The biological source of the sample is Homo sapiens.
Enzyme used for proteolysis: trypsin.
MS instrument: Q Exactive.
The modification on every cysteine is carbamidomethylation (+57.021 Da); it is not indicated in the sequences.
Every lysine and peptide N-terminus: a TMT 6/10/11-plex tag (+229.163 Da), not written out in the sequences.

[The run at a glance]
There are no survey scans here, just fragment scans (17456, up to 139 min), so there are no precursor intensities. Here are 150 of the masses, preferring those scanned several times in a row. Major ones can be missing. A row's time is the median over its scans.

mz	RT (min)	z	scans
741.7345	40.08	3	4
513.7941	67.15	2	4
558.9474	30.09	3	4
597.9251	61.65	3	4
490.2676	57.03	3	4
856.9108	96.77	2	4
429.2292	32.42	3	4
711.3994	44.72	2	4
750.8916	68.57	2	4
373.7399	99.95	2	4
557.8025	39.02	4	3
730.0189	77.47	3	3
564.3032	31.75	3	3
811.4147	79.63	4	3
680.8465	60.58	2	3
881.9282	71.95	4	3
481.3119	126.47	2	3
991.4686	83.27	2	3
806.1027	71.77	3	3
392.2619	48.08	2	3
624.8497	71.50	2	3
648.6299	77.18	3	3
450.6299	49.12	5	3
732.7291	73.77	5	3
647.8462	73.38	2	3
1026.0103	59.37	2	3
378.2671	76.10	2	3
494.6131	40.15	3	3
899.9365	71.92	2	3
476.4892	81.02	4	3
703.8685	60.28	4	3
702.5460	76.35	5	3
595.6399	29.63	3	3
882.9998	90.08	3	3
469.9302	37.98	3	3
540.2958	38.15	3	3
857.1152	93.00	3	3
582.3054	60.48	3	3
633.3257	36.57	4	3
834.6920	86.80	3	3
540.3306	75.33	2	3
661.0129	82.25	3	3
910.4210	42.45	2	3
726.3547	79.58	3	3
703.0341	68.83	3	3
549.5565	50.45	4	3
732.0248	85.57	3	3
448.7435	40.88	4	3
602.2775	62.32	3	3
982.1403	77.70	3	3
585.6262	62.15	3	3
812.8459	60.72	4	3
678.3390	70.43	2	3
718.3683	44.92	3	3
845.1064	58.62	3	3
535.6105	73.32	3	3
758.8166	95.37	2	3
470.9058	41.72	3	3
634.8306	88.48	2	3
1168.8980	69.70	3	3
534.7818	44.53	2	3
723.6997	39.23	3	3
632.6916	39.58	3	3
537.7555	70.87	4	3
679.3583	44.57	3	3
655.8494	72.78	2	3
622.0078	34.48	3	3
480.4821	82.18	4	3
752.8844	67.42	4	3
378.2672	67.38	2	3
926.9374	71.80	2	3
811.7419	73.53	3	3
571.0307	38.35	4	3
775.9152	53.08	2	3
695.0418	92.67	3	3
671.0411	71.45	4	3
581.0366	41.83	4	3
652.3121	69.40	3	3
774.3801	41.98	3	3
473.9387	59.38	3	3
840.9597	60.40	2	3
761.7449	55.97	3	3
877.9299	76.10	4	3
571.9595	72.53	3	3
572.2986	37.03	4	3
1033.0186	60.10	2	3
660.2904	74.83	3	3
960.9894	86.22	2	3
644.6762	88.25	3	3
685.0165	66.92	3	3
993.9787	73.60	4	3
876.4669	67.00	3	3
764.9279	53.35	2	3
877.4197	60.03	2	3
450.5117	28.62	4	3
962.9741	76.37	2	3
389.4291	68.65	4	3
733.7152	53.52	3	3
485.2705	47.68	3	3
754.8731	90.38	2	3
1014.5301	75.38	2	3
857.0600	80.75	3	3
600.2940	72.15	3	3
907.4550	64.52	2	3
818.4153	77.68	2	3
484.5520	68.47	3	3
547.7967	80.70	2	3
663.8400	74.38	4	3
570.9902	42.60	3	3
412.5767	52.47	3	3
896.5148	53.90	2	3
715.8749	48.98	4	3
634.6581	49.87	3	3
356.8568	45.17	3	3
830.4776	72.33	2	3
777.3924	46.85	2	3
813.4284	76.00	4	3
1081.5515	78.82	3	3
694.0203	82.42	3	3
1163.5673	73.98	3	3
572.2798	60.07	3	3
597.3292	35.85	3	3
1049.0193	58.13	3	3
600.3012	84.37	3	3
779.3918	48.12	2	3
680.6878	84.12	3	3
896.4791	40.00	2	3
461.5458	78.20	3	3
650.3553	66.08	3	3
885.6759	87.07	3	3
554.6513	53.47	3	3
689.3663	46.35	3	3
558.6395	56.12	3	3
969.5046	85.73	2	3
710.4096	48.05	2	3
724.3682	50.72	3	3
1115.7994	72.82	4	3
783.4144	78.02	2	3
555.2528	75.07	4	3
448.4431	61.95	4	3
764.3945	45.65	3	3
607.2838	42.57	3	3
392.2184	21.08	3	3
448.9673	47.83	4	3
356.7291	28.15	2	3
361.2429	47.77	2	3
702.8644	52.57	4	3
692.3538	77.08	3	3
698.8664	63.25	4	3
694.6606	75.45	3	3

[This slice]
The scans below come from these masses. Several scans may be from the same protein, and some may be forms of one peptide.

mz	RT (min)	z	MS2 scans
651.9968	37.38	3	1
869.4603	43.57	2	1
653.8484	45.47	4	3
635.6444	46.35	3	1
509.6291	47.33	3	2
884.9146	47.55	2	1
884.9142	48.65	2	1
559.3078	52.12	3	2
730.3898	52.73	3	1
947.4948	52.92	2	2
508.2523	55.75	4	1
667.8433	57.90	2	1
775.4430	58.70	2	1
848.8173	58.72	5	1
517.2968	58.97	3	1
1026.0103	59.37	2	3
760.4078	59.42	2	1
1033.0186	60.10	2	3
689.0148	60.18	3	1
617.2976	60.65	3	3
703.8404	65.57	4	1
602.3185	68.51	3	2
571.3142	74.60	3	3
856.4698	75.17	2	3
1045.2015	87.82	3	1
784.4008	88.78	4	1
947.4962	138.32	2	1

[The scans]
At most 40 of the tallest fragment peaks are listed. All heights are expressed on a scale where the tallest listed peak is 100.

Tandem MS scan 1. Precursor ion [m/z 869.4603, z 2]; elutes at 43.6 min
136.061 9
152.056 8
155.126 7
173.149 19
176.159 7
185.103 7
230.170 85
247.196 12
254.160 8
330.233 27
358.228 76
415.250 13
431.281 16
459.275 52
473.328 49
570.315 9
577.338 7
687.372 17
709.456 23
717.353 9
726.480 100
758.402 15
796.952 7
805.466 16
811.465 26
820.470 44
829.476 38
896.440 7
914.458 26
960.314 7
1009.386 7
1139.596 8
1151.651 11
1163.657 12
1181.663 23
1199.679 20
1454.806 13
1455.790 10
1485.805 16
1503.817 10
Plausible peptides:
1. QTPMASS(+79.97)PRPK (strong)
2. QTPMAS(+79.97)SPRPK (very weak)
Protein: Heterochromatin protein 1-binding protein 3 (HP1BP3, Q5SSJ5)
Peak labels (top candidate): intact tag (230.170); int. PR (254.160); a1 (330.233); b1 (358.228); a2 (431.281); b2 (459.275); y2 (473.328); b4 (687.372); y4-NH3 (709.456); y4 (726.480); b5 (758.402); precursor-H3PO4++ (820.470); b7-H3PO4 (914.458); y9-H3PO4 (1181.663)

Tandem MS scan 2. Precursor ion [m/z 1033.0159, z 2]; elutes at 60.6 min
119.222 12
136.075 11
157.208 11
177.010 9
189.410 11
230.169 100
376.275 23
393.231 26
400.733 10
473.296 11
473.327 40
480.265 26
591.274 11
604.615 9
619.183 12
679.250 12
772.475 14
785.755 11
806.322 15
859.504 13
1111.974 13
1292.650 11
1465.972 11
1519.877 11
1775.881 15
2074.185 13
Plausible peptides:
1. YSPTS(+79.97)PTYSPTTPK (weak)
2. YSPT(+79.97)SPTYSPTTPK (very weak)
3. YSPTSPTY(+79.97)SPTTPK (very weak)
Protein: DNA-directed RNA polymerase II subunit RPB1 (POLR2A, P24928)
Peak labels (top candidate): imm Y (136.075); intact tag (230.169); y1 (376.275); b1 (393.231); y2 (473.327); b2 (480.265); y5 (772.475); y6 (859.504)

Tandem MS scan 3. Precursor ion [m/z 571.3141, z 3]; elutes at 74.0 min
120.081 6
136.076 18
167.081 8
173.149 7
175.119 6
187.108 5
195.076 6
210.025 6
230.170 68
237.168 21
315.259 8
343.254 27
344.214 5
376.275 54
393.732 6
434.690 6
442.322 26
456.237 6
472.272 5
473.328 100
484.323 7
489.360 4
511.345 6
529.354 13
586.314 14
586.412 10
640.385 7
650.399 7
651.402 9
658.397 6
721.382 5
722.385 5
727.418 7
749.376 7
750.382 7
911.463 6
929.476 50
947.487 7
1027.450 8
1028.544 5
Plausible peptides:
1. LVSES(+79.97)SDVLPK (weak)
2. LVSESS(+79.97)DVLPK (very weak)
Protein: Keratin, type II cytoskeletal 8 (KRT8, P05787) (or a close relative)
Peak labels (top candidate): int. VS (187.108); intact tag (230.170); y2++ (237.168); a1 (315.259); b1 (343.254); y1 (376.275); b2 (442.322); y2 (473.328); b3-H2O (511.345); b3 (529.354); y3 (586.412); b4-H2O (640.385); b4 (658.397); b5-H3PO4 (727.418); b7-H3PO4 (929.476); b7 (1027.450); b8-H3PO4 (1028.544)

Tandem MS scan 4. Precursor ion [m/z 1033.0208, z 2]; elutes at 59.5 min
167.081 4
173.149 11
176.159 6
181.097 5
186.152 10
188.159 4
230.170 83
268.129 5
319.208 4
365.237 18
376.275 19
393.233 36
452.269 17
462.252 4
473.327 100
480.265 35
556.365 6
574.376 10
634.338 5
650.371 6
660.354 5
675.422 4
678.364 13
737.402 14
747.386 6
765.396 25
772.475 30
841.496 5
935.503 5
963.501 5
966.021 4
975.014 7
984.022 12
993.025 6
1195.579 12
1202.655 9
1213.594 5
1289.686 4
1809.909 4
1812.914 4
Plausible peptides:
1. YSPTSPTYS(+79.97)PTTPK (very strong)
Protein: DNA-directed RNA polymerase II subunit RPB1 (POLR2A, P24928)
Peak labels: intact tag (230.170); a1 (365.237); y1 (376.275); b1 (393.233); a2 (452.269); b2-H2O (462.252); y2 (473.327); b2 (480.265); y3-H2O (556.365); y3 (574.376); a4 (650.371); b4-H2O (660.354); y4 (675.422); b4 (678.364); a5 (737.402); b5-H2O (747.386); b5 (765.396); y5 (772.475); y6-H3PO4 (841.496); a7 (935.503); b7 (963.501); precursor-H3PO4++ (984.022); b9-H3PO4 (1195.579); y9-H3PO4 (1202.655); y10-H3PO4 (1289.686)

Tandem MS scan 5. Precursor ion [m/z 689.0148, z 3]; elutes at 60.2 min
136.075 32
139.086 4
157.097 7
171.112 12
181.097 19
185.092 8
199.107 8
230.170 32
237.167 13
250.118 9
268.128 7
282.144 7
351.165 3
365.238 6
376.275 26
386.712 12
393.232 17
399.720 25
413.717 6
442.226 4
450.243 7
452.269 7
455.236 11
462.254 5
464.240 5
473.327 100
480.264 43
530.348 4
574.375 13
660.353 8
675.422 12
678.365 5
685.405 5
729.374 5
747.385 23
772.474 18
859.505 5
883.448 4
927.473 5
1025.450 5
The same neutral mass as scan 4, at another charge. A modification may sit on another residue here, which would move the fragments between the two sites. The peaks in common include that scan's b1, b2, b4, y1, y2, y3, y4 and y5.
Plausible peptides:
1. YSPTS(+79.97)PTYSPTTPK (strong)
Protein: DNA-directed RNA polymerase II subunit RPB1 (POLR2A, P24928)
Peak labels: imm Y (136.075); int. SP-CO (157.097); int. PT-CO (171.112); int. PT-H2O (181.097); int. SP (185.092); int. PT (199.107); intact tag (230.170); y2++ (237.167); a1 (365.238); y1 (376.275); b1 (393.232); a2 (452.269); b2-H2O (462.254); y2 (473.327); b2 (480.264); y3 (574.375); b4-H2O (660.353); y4 (675.422); b4 (678.365); b5-H3PO4 (747.385); y5 (772.474); y6 (859.505); b7-H2O (1025.450)

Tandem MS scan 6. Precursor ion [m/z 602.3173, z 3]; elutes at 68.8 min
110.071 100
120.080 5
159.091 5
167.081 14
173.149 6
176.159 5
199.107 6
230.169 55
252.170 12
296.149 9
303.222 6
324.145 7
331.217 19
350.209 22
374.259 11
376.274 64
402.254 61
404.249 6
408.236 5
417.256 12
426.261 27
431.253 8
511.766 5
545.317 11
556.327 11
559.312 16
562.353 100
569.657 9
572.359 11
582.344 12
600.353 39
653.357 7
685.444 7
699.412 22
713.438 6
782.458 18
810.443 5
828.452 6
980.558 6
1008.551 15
Plausible peptides:
1. TAPTLS(+79.97)PEHWK (very strong)
Protein: Chromosome alignment-maintaining phosphoprotein 1 (CHAMP1, Q96JM3)
Peak labels: imm H (110.071); imm W (159.091); int. PT (199.107); intact tag (230.169); int. HW-CO (296.149); a1 (303.222); int. HW (324.145); b1 (331.217); y3++ (350.209); a2 (374.259); y1 (376.274); b2 (402.254); y2 (562.353); precursor-H3PO4+++ (569.657); a4 (572.359); b4-H2O (582.344); b4 (600.353); y9-H3PO4++ (653.357); a5 (685.444); y3 (699.412); b5 (713.438); b6-H3PO4 (782.458); y4-H2O (810.443); y4 (828.452); b8-H3PO4 (1008.551)

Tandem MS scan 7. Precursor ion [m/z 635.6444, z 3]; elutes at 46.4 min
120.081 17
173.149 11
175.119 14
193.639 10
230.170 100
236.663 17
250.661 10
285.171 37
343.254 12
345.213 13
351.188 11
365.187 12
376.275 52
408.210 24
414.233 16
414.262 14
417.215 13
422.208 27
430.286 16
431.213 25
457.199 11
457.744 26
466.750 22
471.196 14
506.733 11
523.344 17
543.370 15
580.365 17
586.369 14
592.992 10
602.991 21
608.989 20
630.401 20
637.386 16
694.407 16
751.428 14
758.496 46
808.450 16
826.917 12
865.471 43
Plausible peptides:
1. RNS(+79.97)CNVGGGGGGFK (very strong)
Protein: 7SK snRNA methylphosphate capping enzyme (MEPCE, Q7L2J0)
Peak labels: imm F (120.081); b1++ (193.639); intact tag (230.170); b2++ (250.661); b3-H3PO4++ (285.171); b4-H3PO4++ (365.187); y1 (376.275); b5-H3PO4++ (422.208); b5++ (471.196); y2 (523.344); y3 (580.365); precursor-H3PO4+++ (602.991); y4 (637.386); y5 (694.407); y6 (751.428); y7 (808.450); y8 (865.471)

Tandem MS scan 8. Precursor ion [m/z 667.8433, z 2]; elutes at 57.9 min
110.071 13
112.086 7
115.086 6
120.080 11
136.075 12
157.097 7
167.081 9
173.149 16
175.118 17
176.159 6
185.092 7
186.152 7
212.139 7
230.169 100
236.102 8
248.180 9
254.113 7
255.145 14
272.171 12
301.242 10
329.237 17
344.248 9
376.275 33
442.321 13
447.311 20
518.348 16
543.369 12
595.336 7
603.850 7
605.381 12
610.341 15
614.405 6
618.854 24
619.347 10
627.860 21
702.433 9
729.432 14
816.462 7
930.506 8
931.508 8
Plausible peptides:
1. RS(+79.97)SLYFPR (very weak)
2. RSS(+79.97)LYFPR (very weak)
3. RSSLY(+79.97)FPR (very weak)
Protein: F-BAR and double SH3 domains protein 2 (FCHSD2, O94868), if the peptide is right
Peak labels (top candidate): imm R-NH3 (112.086); imm F (120.080); imm Y (136.075); y1 (175.118); intact tag (230.169); y2-NH3 (255.145); y2 (272.171); precursor-H3PO4++ (618.854)

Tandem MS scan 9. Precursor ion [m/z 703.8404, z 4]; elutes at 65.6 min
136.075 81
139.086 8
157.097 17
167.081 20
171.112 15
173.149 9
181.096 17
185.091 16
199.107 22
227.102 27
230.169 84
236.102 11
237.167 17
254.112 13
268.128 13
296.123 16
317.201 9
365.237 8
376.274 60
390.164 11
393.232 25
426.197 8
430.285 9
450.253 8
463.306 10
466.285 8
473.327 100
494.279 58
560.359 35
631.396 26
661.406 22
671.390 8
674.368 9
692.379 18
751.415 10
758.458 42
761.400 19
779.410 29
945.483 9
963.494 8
Plausible peptides:
1. YTPTSPSYS(+79.97)PSSPEYTPTSPK (weak)
2. YTPTSPSYSPSS(+79.97)PEYTPTSPK (very weak)
3. YTPTSPSYSPSSPEYT(+79.97)PTSPK (very weak)
4. YTPTSPSYSPS(+79.97)SPEYTPTSPK (very weak)
Protein: DNA-directed RNA polymerase II subunit RPB1 (POLR2A, P24928)
Peak labels (top candidate): imm Y (136.075); int. SP-CO (157.097); int. SP-H2O (167.081); int. TP-CO (171.112); int. TP-H2O (181.096); int. SP (185.091); int. TP (199.107); int. PE (227.102); intact tag (230.169); y2++ (237.167); a1 (365.237); y1 (376.274); int. PEY (390.164); b1 (393.232); a2 (466.285); y2 (473.327); b2 (494.279); y3 (560.359); y4 (661.406); b4-H2O (674.368); b4 (692.379); a5 (751.415); y5 (758.458); b5-H2O (761.400); b5 (779.410); b7-H2O (945.483); b7 (963.494)

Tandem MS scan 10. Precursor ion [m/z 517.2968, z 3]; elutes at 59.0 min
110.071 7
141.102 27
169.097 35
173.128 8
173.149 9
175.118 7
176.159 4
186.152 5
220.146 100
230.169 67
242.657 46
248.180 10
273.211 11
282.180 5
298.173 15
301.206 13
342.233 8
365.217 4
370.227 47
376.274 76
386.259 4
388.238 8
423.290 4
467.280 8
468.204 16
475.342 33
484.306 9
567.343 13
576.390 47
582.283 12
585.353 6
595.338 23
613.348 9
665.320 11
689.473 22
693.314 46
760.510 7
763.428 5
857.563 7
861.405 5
Plausible peptides:
1. AS(+79.97)PQPALTVK (very strong)
Protein: Uncharacterized protein C19orf47 (C19orf47, Q8N9M1)
Peak labels: int. PA-CO (141.102); int. PA (169.097); intact tag (230.169); a1 (273.211); int. PAL (282.180); b1 (301.206); b2-H3PO4 (370.227); y1 (376.274); b3-H3PO4 (467.280); b2 (468.204); y2 (475.342); y7-H2O++ (484.306); y3 (576.390); b4-H3PO4 (595.338); a4 (665.320); y4 (689.473); b4 (693.314); y5 (760.510); b6-H3PO4 (763.428); y6 (857.563); b6 (861.405)

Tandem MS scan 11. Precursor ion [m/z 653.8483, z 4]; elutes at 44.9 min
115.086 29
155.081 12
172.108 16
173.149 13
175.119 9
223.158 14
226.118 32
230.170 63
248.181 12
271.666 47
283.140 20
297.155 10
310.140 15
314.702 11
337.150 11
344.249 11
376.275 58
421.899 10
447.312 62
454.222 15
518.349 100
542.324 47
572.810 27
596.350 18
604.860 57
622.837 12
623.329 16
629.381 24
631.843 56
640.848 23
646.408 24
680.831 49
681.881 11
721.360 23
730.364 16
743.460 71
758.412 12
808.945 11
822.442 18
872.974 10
Plausible peptides:
1. RSS(+79.97)PSARPPDVPGQQPQAAK (strong)
2. RS(+79.97)SPSARPPDVPGQQPQAAK (very weak)
Protein: E3 ubiquitin-protein ligase ZFP91 (ZFP91, Q96JP5)
Peak labels (top candidate): int. PG (155.081); int. QP (226.118); intact tag (230.170); b3-H3PO4++ (271.666); int. PGQ (283.140); int. PQA (297.155); int. PPD (310.140); y1 (376.275); y2 (447.312); b10+++ (454.222); y3 (518.349); b3-H3PO4 (542.324); y4-NH3 (629.381); b10-H3PO4++ (631.843); y4 (646.408); b10++ (680.831); b11-H2O++ (721.360); b11++ (730.364); y5 (743.460); b13-H3PO4++ (758.412); b14-H3PO4++ (822.442)

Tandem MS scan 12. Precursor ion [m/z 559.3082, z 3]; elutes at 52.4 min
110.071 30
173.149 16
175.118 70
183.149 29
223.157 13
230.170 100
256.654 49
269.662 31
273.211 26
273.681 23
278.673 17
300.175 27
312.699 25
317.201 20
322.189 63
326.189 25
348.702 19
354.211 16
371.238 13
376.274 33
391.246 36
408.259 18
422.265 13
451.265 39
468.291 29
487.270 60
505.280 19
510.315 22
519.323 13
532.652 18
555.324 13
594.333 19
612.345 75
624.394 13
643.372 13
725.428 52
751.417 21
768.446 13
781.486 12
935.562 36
Plausible peptides:
1. RSTS(+79.97)PIIGSPPVR (weak)
2. RST(+79.97)SPIIGSPPVR (very weak)
3. RS(+79.97)TSPIIGSPPVR (very weak)
Protein: Protein PAT1 homolog 1 (PATL1, Q86TB9)
Peak labels (top candidate): y1 (175.118); intact tag (230.170); b3-H2O++ (278.673); b4-H3PO4++ (322.189); y3-NH3 (354.211); y3 (371.238); y4-NH3 (451.265); y4 (468.291); y5 (555.324); y6-H2O (594.333); y6 (612.345); b4-H3PO4 (643.372); y7 (725.428); y9 (935.562)

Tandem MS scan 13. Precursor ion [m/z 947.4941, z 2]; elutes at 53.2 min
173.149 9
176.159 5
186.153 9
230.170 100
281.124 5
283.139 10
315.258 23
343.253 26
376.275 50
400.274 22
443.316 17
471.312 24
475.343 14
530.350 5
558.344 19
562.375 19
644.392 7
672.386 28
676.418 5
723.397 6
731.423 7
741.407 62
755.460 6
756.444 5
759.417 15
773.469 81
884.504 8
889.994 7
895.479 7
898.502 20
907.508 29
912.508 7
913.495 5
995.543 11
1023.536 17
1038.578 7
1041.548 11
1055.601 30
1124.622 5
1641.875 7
Plausible peptides:
1. LGASNS(+79.97)PGQPNSVK (very strong)
Protein: RNA-binding protein 25 (RBM25, P49756)
Peak labels: intact tag (230.170); int. PGQ (283.139); a1 (315.258); b1 (343.253); y1 (376.275); b2 (400.274); a3 (443.316); b3 (471.312); y2 (475.343); a4 (530.350); b4 (558.344); y3 (562.375); a5 (644.392); b5 (672.386); y4 (676.418); b6-H3PO4 (741.407); y5-H2O (755.460); y5-NH3 (756.444); y5 (773.469); y6-NH3 (884.504); b8-H3PO4 (895.479); precursor-H3PO4++ (898.502); b9-H3PO4 (1023.536); y8-NH3 (1038.578); y8 (1055.601); y9-H3PO4 (1124.622)

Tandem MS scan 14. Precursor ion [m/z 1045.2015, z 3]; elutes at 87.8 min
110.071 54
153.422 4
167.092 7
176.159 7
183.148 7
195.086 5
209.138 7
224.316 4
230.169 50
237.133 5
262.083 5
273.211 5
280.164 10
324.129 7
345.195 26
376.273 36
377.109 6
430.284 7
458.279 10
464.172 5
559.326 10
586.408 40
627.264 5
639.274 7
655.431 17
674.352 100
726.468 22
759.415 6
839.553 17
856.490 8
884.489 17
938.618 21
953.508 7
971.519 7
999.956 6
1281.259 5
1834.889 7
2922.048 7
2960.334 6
Plausible peptides:
1. DITDPLSLNTCTDEGHVVLAS(+79.97)PLK (very strong)
Protein: 7SK snRNA methylphosphate capping enzyme (MEPCE, Q7L2J0)
Peak labels: imm H (110.071); int. GH-CO (167.092); int. GH (195.086); int. HV-CO (209.138); intact tag (230.169); int. HV (237.133); int. TC (262.083); int. EGH (324.129); b1 (345.195); y1 (376.273); int. CTD (377.109); a2 (430.284); b2 (458.279); b3 (559.326); y3 (586.408); y4-H3PO4 (655.431); b4 (674.352); y5-H3PO4 (726.468); y6-H3PO4 (839.553); a6 (856.490); b6 (884.489); y7-H3PO4 (938.618); b7-H2O (953.508); b7 (971.519); b16++ (999.956); y14 (1834.889)

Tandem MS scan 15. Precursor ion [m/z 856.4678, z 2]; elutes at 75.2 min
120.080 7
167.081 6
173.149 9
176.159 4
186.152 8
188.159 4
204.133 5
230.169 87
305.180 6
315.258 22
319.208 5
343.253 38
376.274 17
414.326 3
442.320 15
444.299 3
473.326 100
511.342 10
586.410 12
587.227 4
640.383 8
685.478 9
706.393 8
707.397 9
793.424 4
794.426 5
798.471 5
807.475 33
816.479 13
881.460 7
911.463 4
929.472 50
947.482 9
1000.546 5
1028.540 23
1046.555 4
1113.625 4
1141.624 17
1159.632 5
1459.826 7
Plausible peptides:
1. LVS(+79.97)ESSDVLPK (strong)
2. LVSES(+79.97)SDVLPK (very weak)
3. LVSESS(+79.97)DVLPK (very weak)
Protein: Keratin, type II cytoskeletal 8 (KRT8, P05787) (or a close relative)
Peak labels (top candidate): intact tag (230.169); a1 (315.258); b1 (343.253); y1 (376.274); a2 (414.326); b2 (442.320); y2 (473.326); b3-H3PO4 (511.342); y3 (586.410); b4-H3PO4 (640.383); y4 (685.478); precursor-H3PO4++ (807.475); b7-H3PO4 (929.472); b8-H3PO4 (1028.540); b9-H3PO4 (1141.624)

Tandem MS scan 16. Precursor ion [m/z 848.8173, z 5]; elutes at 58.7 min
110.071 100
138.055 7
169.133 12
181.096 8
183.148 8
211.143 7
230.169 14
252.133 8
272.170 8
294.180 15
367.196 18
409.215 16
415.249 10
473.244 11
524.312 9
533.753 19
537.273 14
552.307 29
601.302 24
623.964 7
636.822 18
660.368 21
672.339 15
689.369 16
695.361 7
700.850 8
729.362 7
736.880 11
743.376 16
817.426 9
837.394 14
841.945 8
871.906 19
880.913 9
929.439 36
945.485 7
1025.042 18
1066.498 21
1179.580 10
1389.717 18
Plausible peptides:
1. GQHHQQQQAAGGSESHPVPPTAPLT(+79.97)PLLHGEGASQQPR (very strong)
Protein: 7SK snRNA methylphosphate capping enzyme (MEPCE, Q7L2J0)
Peak labels: imm H (110.071); int. PL-CO (183.148); int. PL (211.143); intact tag (230.169); y2 (272.170); int. PVP (294.180); int. PPTA (367.196); b5++ (409.215); b2 (415.249); b6++ (473.244); a3 (524.312); y10++ (533.753); b7++ (537.273); b3 (552.307); b8++ (601.302); b9++ (636.822); b10++ (672.339); b4 (689.369); y13++ (695.361); b11++ (700.850); b12++ (729.362); y14-H3PO4++ (736.880); y7 (743.376); b5 (817.426); b14++ (837.394); y16-H3PO4++ (841.945); b15-H2O++ (871.906); b15++ (880.913); y9 (929.439); b6 (945.485); y20-H3PO4++ (1025.042); y10 (1066.498); y11 (1179.580); y13 (1389.717)

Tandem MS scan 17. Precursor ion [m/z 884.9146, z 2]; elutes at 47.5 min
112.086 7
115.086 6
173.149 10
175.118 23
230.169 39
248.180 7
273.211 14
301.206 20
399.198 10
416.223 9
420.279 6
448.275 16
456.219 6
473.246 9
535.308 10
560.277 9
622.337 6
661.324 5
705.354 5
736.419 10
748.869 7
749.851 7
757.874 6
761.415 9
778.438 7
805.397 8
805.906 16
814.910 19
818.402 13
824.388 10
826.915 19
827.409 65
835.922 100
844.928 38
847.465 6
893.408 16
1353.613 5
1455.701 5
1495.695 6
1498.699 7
Plausible peptides:
1. AFSSRS(+79.97)YTSGPGSR (very strong)
Protein: Keratin, type II cytoskeletal 8 (KRT8, P05787) (or a close relative)
Peak labels: imm R-NH3 (112.086); y1 (175.118); intact tag (230.169); a1 (273.211); b1 (301.206); y4-NH3 (399.198); y4 (416.223); a2 (420.279); b2 (448.275); y5-NH3 (456.219); y5 (473.246); b3 (535.308); y6 (560.277); b4 (622.337); y7 (661.324); b12-H3PO4++ (705.354); b13-H3PO4++ (748.869); b5-NH3 (761.415); b5 (778.438); y8 (824.388); precursor-H3PO4++ (835.922); b6-H3PO4 (847.465); y9-H3PO4 (893.408)

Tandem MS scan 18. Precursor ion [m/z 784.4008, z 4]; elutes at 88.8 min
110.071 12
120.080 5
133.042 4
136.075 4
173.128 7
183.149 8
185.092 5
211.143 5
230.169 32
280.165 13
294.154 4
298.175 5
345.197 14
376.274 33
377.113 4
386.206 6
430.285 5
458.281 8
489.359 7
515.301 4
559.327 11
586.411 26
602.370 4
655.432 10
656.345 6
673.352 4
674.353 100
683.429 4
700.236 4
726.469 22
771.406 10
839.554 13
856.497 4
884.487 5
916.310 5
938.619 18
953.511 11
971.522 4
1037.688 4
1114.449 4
Plausible peptides:
1. DITDPLSLNTCTDEGHVVLAS(+79.97)PLK isolated at M+1 (moderate)
2. DITDPLSLN(+0.98)TCTDEGHVVLAS(+79.97)PLK (very weak)
Protein: 7SK snRNA methylphosphate capping enzyme (MEPCE, Q7L2J0)
Peak labels (top candidate): imm H (110.071); imm C(cam) (133.042); int. PL-CO (183.149); int. PL (211.143); intact tag (230.169); int. PLS-H2O (280.165); int. GHV (294.154); int. PLS (298.175); b1 (345.197); y1 (376.274); int. CTD (377.113); a2 (430.285); b2 (458.281); y2 (489.359); b3 (559.327); y3 (586.411); y4-H3PO4 (655.432); b4-H2O (656.345); b4 (674.353); y5-H3PO4 (726.469); b5 (771.406); y6-H3PO4 (839.554); a6 (856.497); b6 (884.487); y7-H3PO4 (938.619); b7-H2O (953.511); b7 (971.522); y8-H3PO4 (1037.688)

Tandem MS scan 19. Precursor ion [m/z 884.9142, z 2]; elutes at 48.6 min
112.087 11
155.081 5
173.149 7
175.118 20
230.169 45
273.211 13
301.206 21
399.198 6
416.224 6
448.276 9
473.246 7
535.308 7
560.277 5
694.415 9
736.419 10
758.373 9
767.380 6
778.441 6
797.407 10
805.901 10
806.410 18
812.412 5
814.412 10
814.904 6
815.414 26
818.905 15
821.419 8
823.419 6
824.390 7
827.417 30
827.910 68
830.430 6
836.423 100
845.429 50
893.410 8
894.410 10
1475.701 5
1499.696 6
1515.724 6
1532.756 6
Same precursor as scan 17. Shared peaks include scan 17's b2, b3, b5, y1, y4, y5, y6 and y8.
Plausible peptides:
1. AFSSRS(+79.97)YTSGPGSR (strong)
2. AFSSRSYT(+79.97)SGPGSR (very weak)
Protein: Keratin, type II cytoskeletal 8 (KRT8, P05787) (or a close relative)
Peak labels (top candidate): imm R-NH3 (112.087); y1 (175.118); intact tag (230.169); a1 (273.211); b1 (301.206); y4-NH3 (399.198); y4 (416.224); b2 (448.276); y5 (473.246); b3 (535.308); y6 (560.277); b5 (778.441); y8 (824.390); y9-H3PO4 (893.410)

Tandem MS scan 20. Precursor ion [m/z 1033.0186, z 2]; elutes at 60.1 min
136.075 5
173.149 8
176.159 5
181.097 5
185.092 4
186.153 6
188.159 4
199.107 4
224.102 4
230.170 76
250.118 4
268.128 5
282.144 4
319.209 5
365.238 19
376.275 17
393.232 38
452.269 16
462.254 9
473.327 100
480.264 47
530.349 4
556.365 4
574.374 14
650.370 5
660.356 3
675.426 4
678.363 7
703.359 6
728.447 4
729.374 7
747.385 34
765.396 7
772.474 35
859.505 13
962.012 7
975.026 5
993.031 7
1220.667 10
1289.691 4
The same neutral mass as scan 5, in a different charge state and at about the same time. Shared peaks include that scan's b2, b4, y1, y2, y3, y4, y5 and y6.
Plausible peptides:
1. YSPTS(+79.97)PTYSPTTPK (strong)
2. YSPTSPT(+79.97)YSPTTPK (very weak)
Protein: DNA-directed RNA polymerase II subunit RPB1 (POLR2A, P24928)
Peak labels (top candidate): imm Y (136.075); int. PT-H2O (181.097); int. SP (185.092); int. PT (199.107); intact tag (230.170); a1 (365.238); y1 (376.275); b1 (393.232); a2 (452.269); b2-H2O (462.254); y2 (473.327); b2 (480.264); y3-H2O (556.365); y3 (574.374); a4 (650.370); b4-H2O (660.356); y4 (675.426); b4 (678.363); b5-H3PO4 (747.385); y5 (772.474); y6 (859.505); y9 (1220.667); y10-H3PO4 (1289.691)

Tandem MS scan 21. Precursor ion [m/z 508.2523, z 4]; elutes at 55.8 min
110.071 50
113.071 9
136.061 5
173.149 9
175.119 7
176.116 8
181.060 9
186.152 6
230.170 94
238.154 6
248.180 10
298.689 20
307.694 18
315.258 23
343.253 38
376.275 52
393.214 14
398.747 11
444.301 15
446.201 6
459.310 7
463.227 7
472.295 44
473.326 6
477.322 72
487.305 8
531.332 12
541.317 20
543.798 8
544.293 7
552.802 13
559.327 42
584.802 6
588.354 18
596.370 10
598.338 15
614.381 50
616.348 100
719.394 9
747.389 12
Plausible peptides:
1. LESGMQNM(+15.99)S(+79.97)IHTK (strong)
Protein: Keratin, type II cytoskeletal 8 (KRT8, P05787) (or a close relative)
Peak labels: imm H (110.071); intact tag (230.170); y3-H2O++ (298.689); y3++ (307.694); a1 (315.258); b1 (343.253); y1 (376.275); y5-H3PO4++ (398.747); a2 (444.301); y2-H2O (459.310); b2 (472.295); y2 (477.322); a3 (531.332); b3-H2O (541.317); b3 (559.327); a4 (588.354); y3-H2O (596.370); b4-H2O (598.338); y3 (614.381); b4 (616.348); a5 (719.394); b5 (747.389)

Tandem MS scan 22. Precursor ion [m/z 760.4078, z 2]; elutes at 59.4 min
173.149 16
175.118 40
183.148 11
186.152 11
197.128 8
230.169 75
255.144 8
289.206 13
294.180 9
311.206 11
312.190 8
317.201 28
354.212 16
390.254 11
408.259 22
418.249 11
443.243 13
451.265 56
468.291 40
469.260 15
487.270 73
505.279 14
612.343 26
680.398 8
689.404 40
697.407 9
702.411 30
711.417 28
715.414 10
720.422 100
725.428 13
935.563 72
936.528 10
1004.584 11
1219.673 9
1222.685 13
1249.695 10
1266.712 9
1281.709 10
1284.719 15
Plausible peptides:
1. STS(+79.97)PIIGSPPVR (very strong)
Protein: Protein PAT1 homolog 1 (PATL1, Q86TB9)
Peak labels: y1 (175.118); int. PV (197.128); intact tag (230.169); a1 (289.206); int. PPV (294.180); b1 (317.201); y3-NH3 (354.212); a2 (390.254); b2 (418.249); y4-NH3 (451.265); y4 (468.291); b3-H3PO4 (487.270); y6 (612.343); b5-H3PO4 (697.407); precursor-H3PO4++ (711.417); y7 (725.428); y9 (935.563); y10-H3PO4 (1004.584)

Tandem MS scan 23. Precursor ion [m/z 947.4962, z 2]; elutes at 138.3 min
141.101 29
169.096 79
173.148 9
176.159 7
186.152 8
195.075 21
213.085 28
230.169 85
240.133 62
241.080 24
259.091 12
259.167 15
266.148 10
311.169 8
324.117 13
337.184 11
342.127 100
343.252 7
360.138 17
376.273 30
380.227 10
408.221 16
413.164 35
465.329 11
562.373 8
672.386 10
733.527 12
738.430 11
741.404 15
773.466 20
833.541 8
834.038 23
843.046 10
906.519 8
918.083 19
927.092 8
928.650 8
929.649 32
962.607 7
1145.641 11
Same precursor as scan 13, but 85 min later. The peaks in common include scan 13's b1, b5, y1, y3 and y5.
Plausible peptides:
1. LGASNS(+79.97)PGQPNSVK (strong)
Protein: RNA-binding protein 25 (RBM25, P49756)
Peak labels: intact tag (230.169); b1 (343.252); y1 (376.273); y3 (562.373); b5 (672.386); b6-H3PO4 (741.404); y5 (773.466)

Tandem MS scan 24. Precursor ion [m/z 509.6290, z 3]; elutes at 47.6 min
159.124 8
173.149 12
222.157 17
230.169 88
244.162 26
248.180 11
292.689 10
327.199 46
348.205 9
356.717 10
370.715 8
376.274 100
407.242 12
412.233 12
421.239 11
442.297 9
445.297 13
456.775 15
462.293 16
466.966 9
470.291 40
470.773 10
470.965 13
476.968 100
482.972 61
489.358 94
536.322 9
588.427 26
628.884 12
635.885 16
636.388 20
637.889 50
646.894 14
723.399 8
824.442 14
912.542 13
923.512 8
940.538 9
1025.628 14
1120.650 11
Plausible peptides:
1. TRPS(+79.97)STVIK (strong)
Protein: Heterochromatin protein 1-binding protein 3 (HP1BP3, Q5SSJ5)
Peak labels: intact tag (230.169); b2++ (244.162); b3++ (292.689); b4-H3PO4++ (327.199); b5-H3PO4++ (370.715); y1 (376.274); b6-H3PO4++ (421.239); b2-NH3 (470.291); b7-H3PO4++ (470.773); precursor-H3PO4+++ (476.968); y2 (489.358); y3 (588.427); b7-H3PO4 (940.538)

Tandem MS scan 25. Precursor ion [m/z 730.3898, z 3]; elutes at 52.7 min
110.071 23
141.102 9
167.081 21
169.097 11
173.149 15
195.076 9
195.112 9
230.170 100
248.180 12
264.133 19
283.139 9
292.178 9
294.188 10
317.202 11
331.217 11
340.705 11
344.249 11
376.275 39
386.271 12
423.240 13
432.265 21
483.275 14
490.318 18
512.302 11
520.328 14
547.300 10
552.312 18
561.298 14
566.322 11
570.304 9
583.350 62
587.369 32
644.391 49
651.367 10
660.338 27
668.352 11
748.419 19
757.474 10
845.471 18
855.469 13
Plausible peptides:
1. RQS(+79.97)PPASGEVNLGPNK (very strong)
Protein: RILP-like protein 2 (RILPL2, Q969X0)
Peak labels: intact tag (230.170); b3-H3PO4++ (292.178); y3++ (294.188); b4-H3PO4++ (340.705); y1 (376.275); b1 (386.271); y2 (490.318); b9-H3PO4++ (561.298); b3-H3PO4 (583.350); y3 (587.369); y4 (644.391); y5 (757.474)

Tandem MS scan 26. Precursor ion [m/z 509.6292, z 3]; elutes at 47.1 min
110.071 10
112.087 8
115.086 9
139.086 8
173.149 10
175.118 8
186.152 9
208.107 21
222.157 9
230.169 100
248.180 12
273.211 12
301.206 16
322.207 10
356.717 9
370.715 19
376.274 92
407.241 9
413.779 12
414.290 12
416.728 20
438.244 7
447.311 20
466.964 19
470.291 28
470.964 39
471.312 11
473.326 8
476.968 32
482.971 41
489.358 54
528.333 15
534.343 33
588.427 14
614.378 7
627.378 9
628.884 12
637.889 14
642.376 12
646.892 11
The same precursor as scan 24. A modification may sit on another residue here, which would move the fragments between the two sites. Recurring here: that scan's y1, y2 and y3.
Plausible peptides:
1. TRPSS(+79.97)TVIK (weak)
2. TRPS(+79.97)STVIK (very weak)
3. T(+79.97)RPSSTVIK (very weak)
Protein: Heterochromatin protein 1-binding protein 3 (HP1BP3, Q5SSJ5)
Peak labels (top candidate): imm R-NH3 (112.087); intact tag (230.169); b5-H3PO4++ (370.715); y1 (376.274); b2-NH3 (470.291); precursor-H3PO4+++ (476.968); y2 (489.358); y3 (588.427)

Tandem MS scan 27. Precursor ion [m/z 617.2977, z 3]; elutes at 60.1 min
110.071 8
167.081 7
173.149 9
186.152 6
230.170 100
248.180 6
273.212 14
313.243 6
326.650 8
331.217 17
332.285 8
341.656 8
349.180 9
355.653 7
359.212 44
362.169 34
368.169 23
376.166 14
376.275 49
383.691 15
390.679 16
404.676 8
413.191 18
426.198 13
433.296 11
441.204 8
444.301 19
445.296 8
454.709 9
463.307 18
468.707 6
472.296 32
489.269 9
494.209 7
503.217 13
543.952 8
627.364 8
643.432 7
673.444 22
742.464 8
Plausible peptides: unknown

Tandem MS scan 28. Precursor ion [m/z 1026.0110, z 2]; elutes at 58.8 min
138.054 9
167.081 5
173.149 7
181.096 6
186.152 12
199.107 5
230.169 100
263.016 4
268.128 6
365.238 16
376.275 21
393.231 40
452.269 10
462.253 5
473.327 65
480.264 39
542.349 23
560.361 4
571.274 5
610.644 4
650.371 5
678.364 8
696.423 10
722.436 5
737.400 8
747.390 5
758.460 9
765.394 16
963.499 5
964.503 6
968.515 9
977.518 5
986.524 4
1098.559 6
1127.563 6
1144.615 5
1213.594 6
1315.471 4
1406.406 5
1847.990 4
Plausible peptides:
1. YSPTSPTYS(+79.97)PTSPK (moderate)
2. YSPTSPTYSPTS(+79.97)PK (very weak)
3. YSPTSPTYSPT(+79.97)SPK (very weak)
Protein: DNA-directed RNA polymerase II subunit RPB1 (POLR2A, P24928)
Peak labels (top candidate): int. PT-H2O (181.096); int. PT (199.107); intact tag (230.169); a1 (365.238); y1 (376.275); b1 (393.231); a2 (452.269); b2-H2O (462.253); y2 (473.327); b2 (480.264); y3-H2O (542.349); y3 (560.361); a4 (650.371); b4 (678.364); a5 (737.400); b5-H2O (747.390); y5 (758.460); b5 (765.394); b7 (963.499)

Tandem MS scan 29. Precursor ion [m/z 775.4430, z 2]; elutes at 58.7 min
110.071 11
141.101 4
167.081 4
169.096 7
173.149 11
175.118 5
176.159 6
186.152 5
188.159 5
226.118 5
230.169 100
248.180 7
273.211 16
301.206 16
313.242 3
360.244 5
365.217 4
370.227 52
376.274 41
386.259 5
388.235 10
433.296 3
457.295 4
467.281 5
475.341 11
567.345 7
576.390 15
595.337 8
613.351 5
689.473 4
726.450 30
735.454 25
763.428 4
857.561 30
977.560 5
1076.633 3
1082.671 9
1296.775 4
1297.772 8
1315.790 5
The same neutral mass as scan 10, at another charge and at about the same time. Recurring here: that scan's b1, y1, y2, y3, y4 and y6.
Plausible peptides:
1. AS(+79.97)PQPALTVK (very strong)
Protein: Uncharacterized protein C19orf47 (C19orf47, Q8N9M1)
Peak labels: int. PA-CO (141.101); int. PA (169.096); int. PQ (226.118); intact tag (230.169); a1 (273.211); b1 (301.206); b2-H3PO4 (370.227); y1 (376.274); b3-H3PO4 (467.281); y2 (475.341); y3 (576.390); b4-H3PO4 (595.337); y4 (689.473); precursor-H3PO4++ (726.450); b6-H3PO4 (763.428); y6 (857.561); b8-H3PO4 (977.560); b9-H3PO4 (1076.633); y8 (1082.671)

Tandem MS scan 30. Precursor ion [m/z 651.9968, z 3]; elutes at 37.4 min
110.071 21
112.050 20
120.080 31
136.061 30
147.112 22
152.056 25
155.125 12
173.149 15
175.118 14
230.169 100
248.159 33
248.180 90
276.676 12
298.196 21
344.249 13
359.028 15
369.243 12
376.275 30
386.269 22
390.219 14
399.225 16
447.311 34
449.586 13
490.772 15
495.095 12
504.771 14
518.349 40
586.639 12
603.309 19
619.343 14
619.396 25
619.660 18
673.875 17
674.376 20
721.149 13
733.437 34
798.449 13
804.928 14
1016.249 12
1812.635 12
Plausible peptides: not identified

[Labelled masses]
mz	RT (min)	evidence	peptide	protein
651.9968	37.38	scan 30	unknown	-
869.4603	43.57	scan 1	QTPMASS(+79.97)PRPK (site uncertain)	HP1BP3
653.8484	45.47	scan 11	RSS(+79.97)PSARPPDVPGQQPQAAK (site uncertain)	ZFP91
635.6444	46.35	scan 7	RNS(+79.97)CNVGGGGGGFK	MEPCE
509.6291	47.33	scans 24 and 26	TRPS(+79.97)STVIK	HP1BP3
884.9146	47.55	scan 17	AFSSRS(+79.97)YTSGPGSR	KRT8 (or a close relative)
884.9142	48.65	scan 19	AFSSRS(+79.97)YTSGPGSR (site uncertain)	KRT8 (or a close relative)
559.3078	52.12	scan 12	RSTS(+79.97)PIIGSPPVR (site uncertain)	PATL1
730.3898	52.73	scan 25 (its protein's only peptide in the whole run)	RQS(+79.97)PPASGEVNLGPNK	RILPL2 (rests on one peptide)
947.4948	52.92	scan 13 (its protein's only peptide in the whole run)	LGASNS(+79.97)PGQPNSVK	RBM25 (rests on one peptide)
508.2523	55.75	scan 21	LESGMQNM(+15.99)S(+79.97)IHTK	KRT8 (or a close relative)
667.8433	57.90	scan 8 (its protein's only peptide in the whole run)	RS(+79.97)SLYFPR (only a guess)	FCHSD2, if the peptide is right (rests on one peptide)
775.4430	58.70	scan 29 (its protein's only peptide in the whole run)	AS(+79.97)PQPALTVK	C19orf47 (rests on one peptide)
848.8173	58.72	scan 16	GQHHQQQQAAGGSESHPVPPTAPLT(+79.97)PLLHGEGASQQPR	MEPCE
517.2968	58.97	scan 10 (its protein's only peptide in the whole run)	AS(+79.97)PQPALTVK	C19orf47 (rests on one peptide)
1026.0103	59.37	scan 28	YSPTSPTYS(+79.97)PTSPK (site uncertain)	POLR2A
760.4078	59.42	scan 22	STS(+79.97)PIIGSPPVR	PATL1
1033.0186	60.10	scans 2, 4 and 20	YSPTSPTYS(+79.97)PTTPK	POLR2A
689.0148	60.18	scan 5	YSPTS(+79.97)PTYSPTTPK	POLR2A
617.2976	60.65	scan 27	unknown	-
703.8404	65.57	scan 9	YTPTSPSYS(+79.97)PSSPEYTPTSPK (site uncertain)	POLR2A
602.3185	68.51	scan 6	TAPTLS(+79.97)PEHWK	CHAMP1
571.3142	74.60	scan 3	LVSES(+79.97)SDVLPK (site uncertain)	KRT8 (or a close relative)
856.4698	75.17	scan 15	LVS(+79.97)ESSDVLPK (site uncertain)	KRT8 (or a close relative)
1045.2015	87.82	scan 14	DITDPLSLNTCTDEGHVVLAS(+79.97)PLK	MEPCE
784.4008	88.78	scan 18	DITDPLSLNTCTDEGHVVLAS(+79.97)PLK isolated at M+1 (uncertain)	MEPCE
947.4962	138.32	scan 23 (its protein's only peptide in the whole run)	LGASNS(+79.97)PGQPNSVK	RBM25 (rests on one peptide)

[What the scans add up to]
- Scans 1, 24 and 26: 2 peptides of Heterochromatin protein 1-binding protein 3 (HP1BP3, Q5SSJ5). These scans cover residues 150-160 and 509-517 of its 553 residues.
- Scans 2, 4, 5, 9, 20 and 28: 3 peptides of DNA-directed RNA polymerase II subunit RPB1 (POLR2A, P24928). These scans cover residues 1839-1859, 1874-1887 and 1909-1922 of its 1970 residues.
- Scans 3, 15, 17, 19 and 21: 3 peptides of Keratin, type II cytoskeletal 8 (KRT8, P05787). These scans cover residues 19-32, 402-414 and 473-483 of its 483 residues.
- Scans 7, 14, 16 and 18: 3 peptides of 7SK snRNA methylphosphate capping enzyme (MEPCE, Q7L2J0). These scans cover residues 150-163, 234-257 and 267-304 of its 689 residues.
- Scans 12 and 22: 2 peptides of Protein PAT1 homolog 1 (PATL1, Q86TB9). These scans cover residues 176-188 of its 770 residues.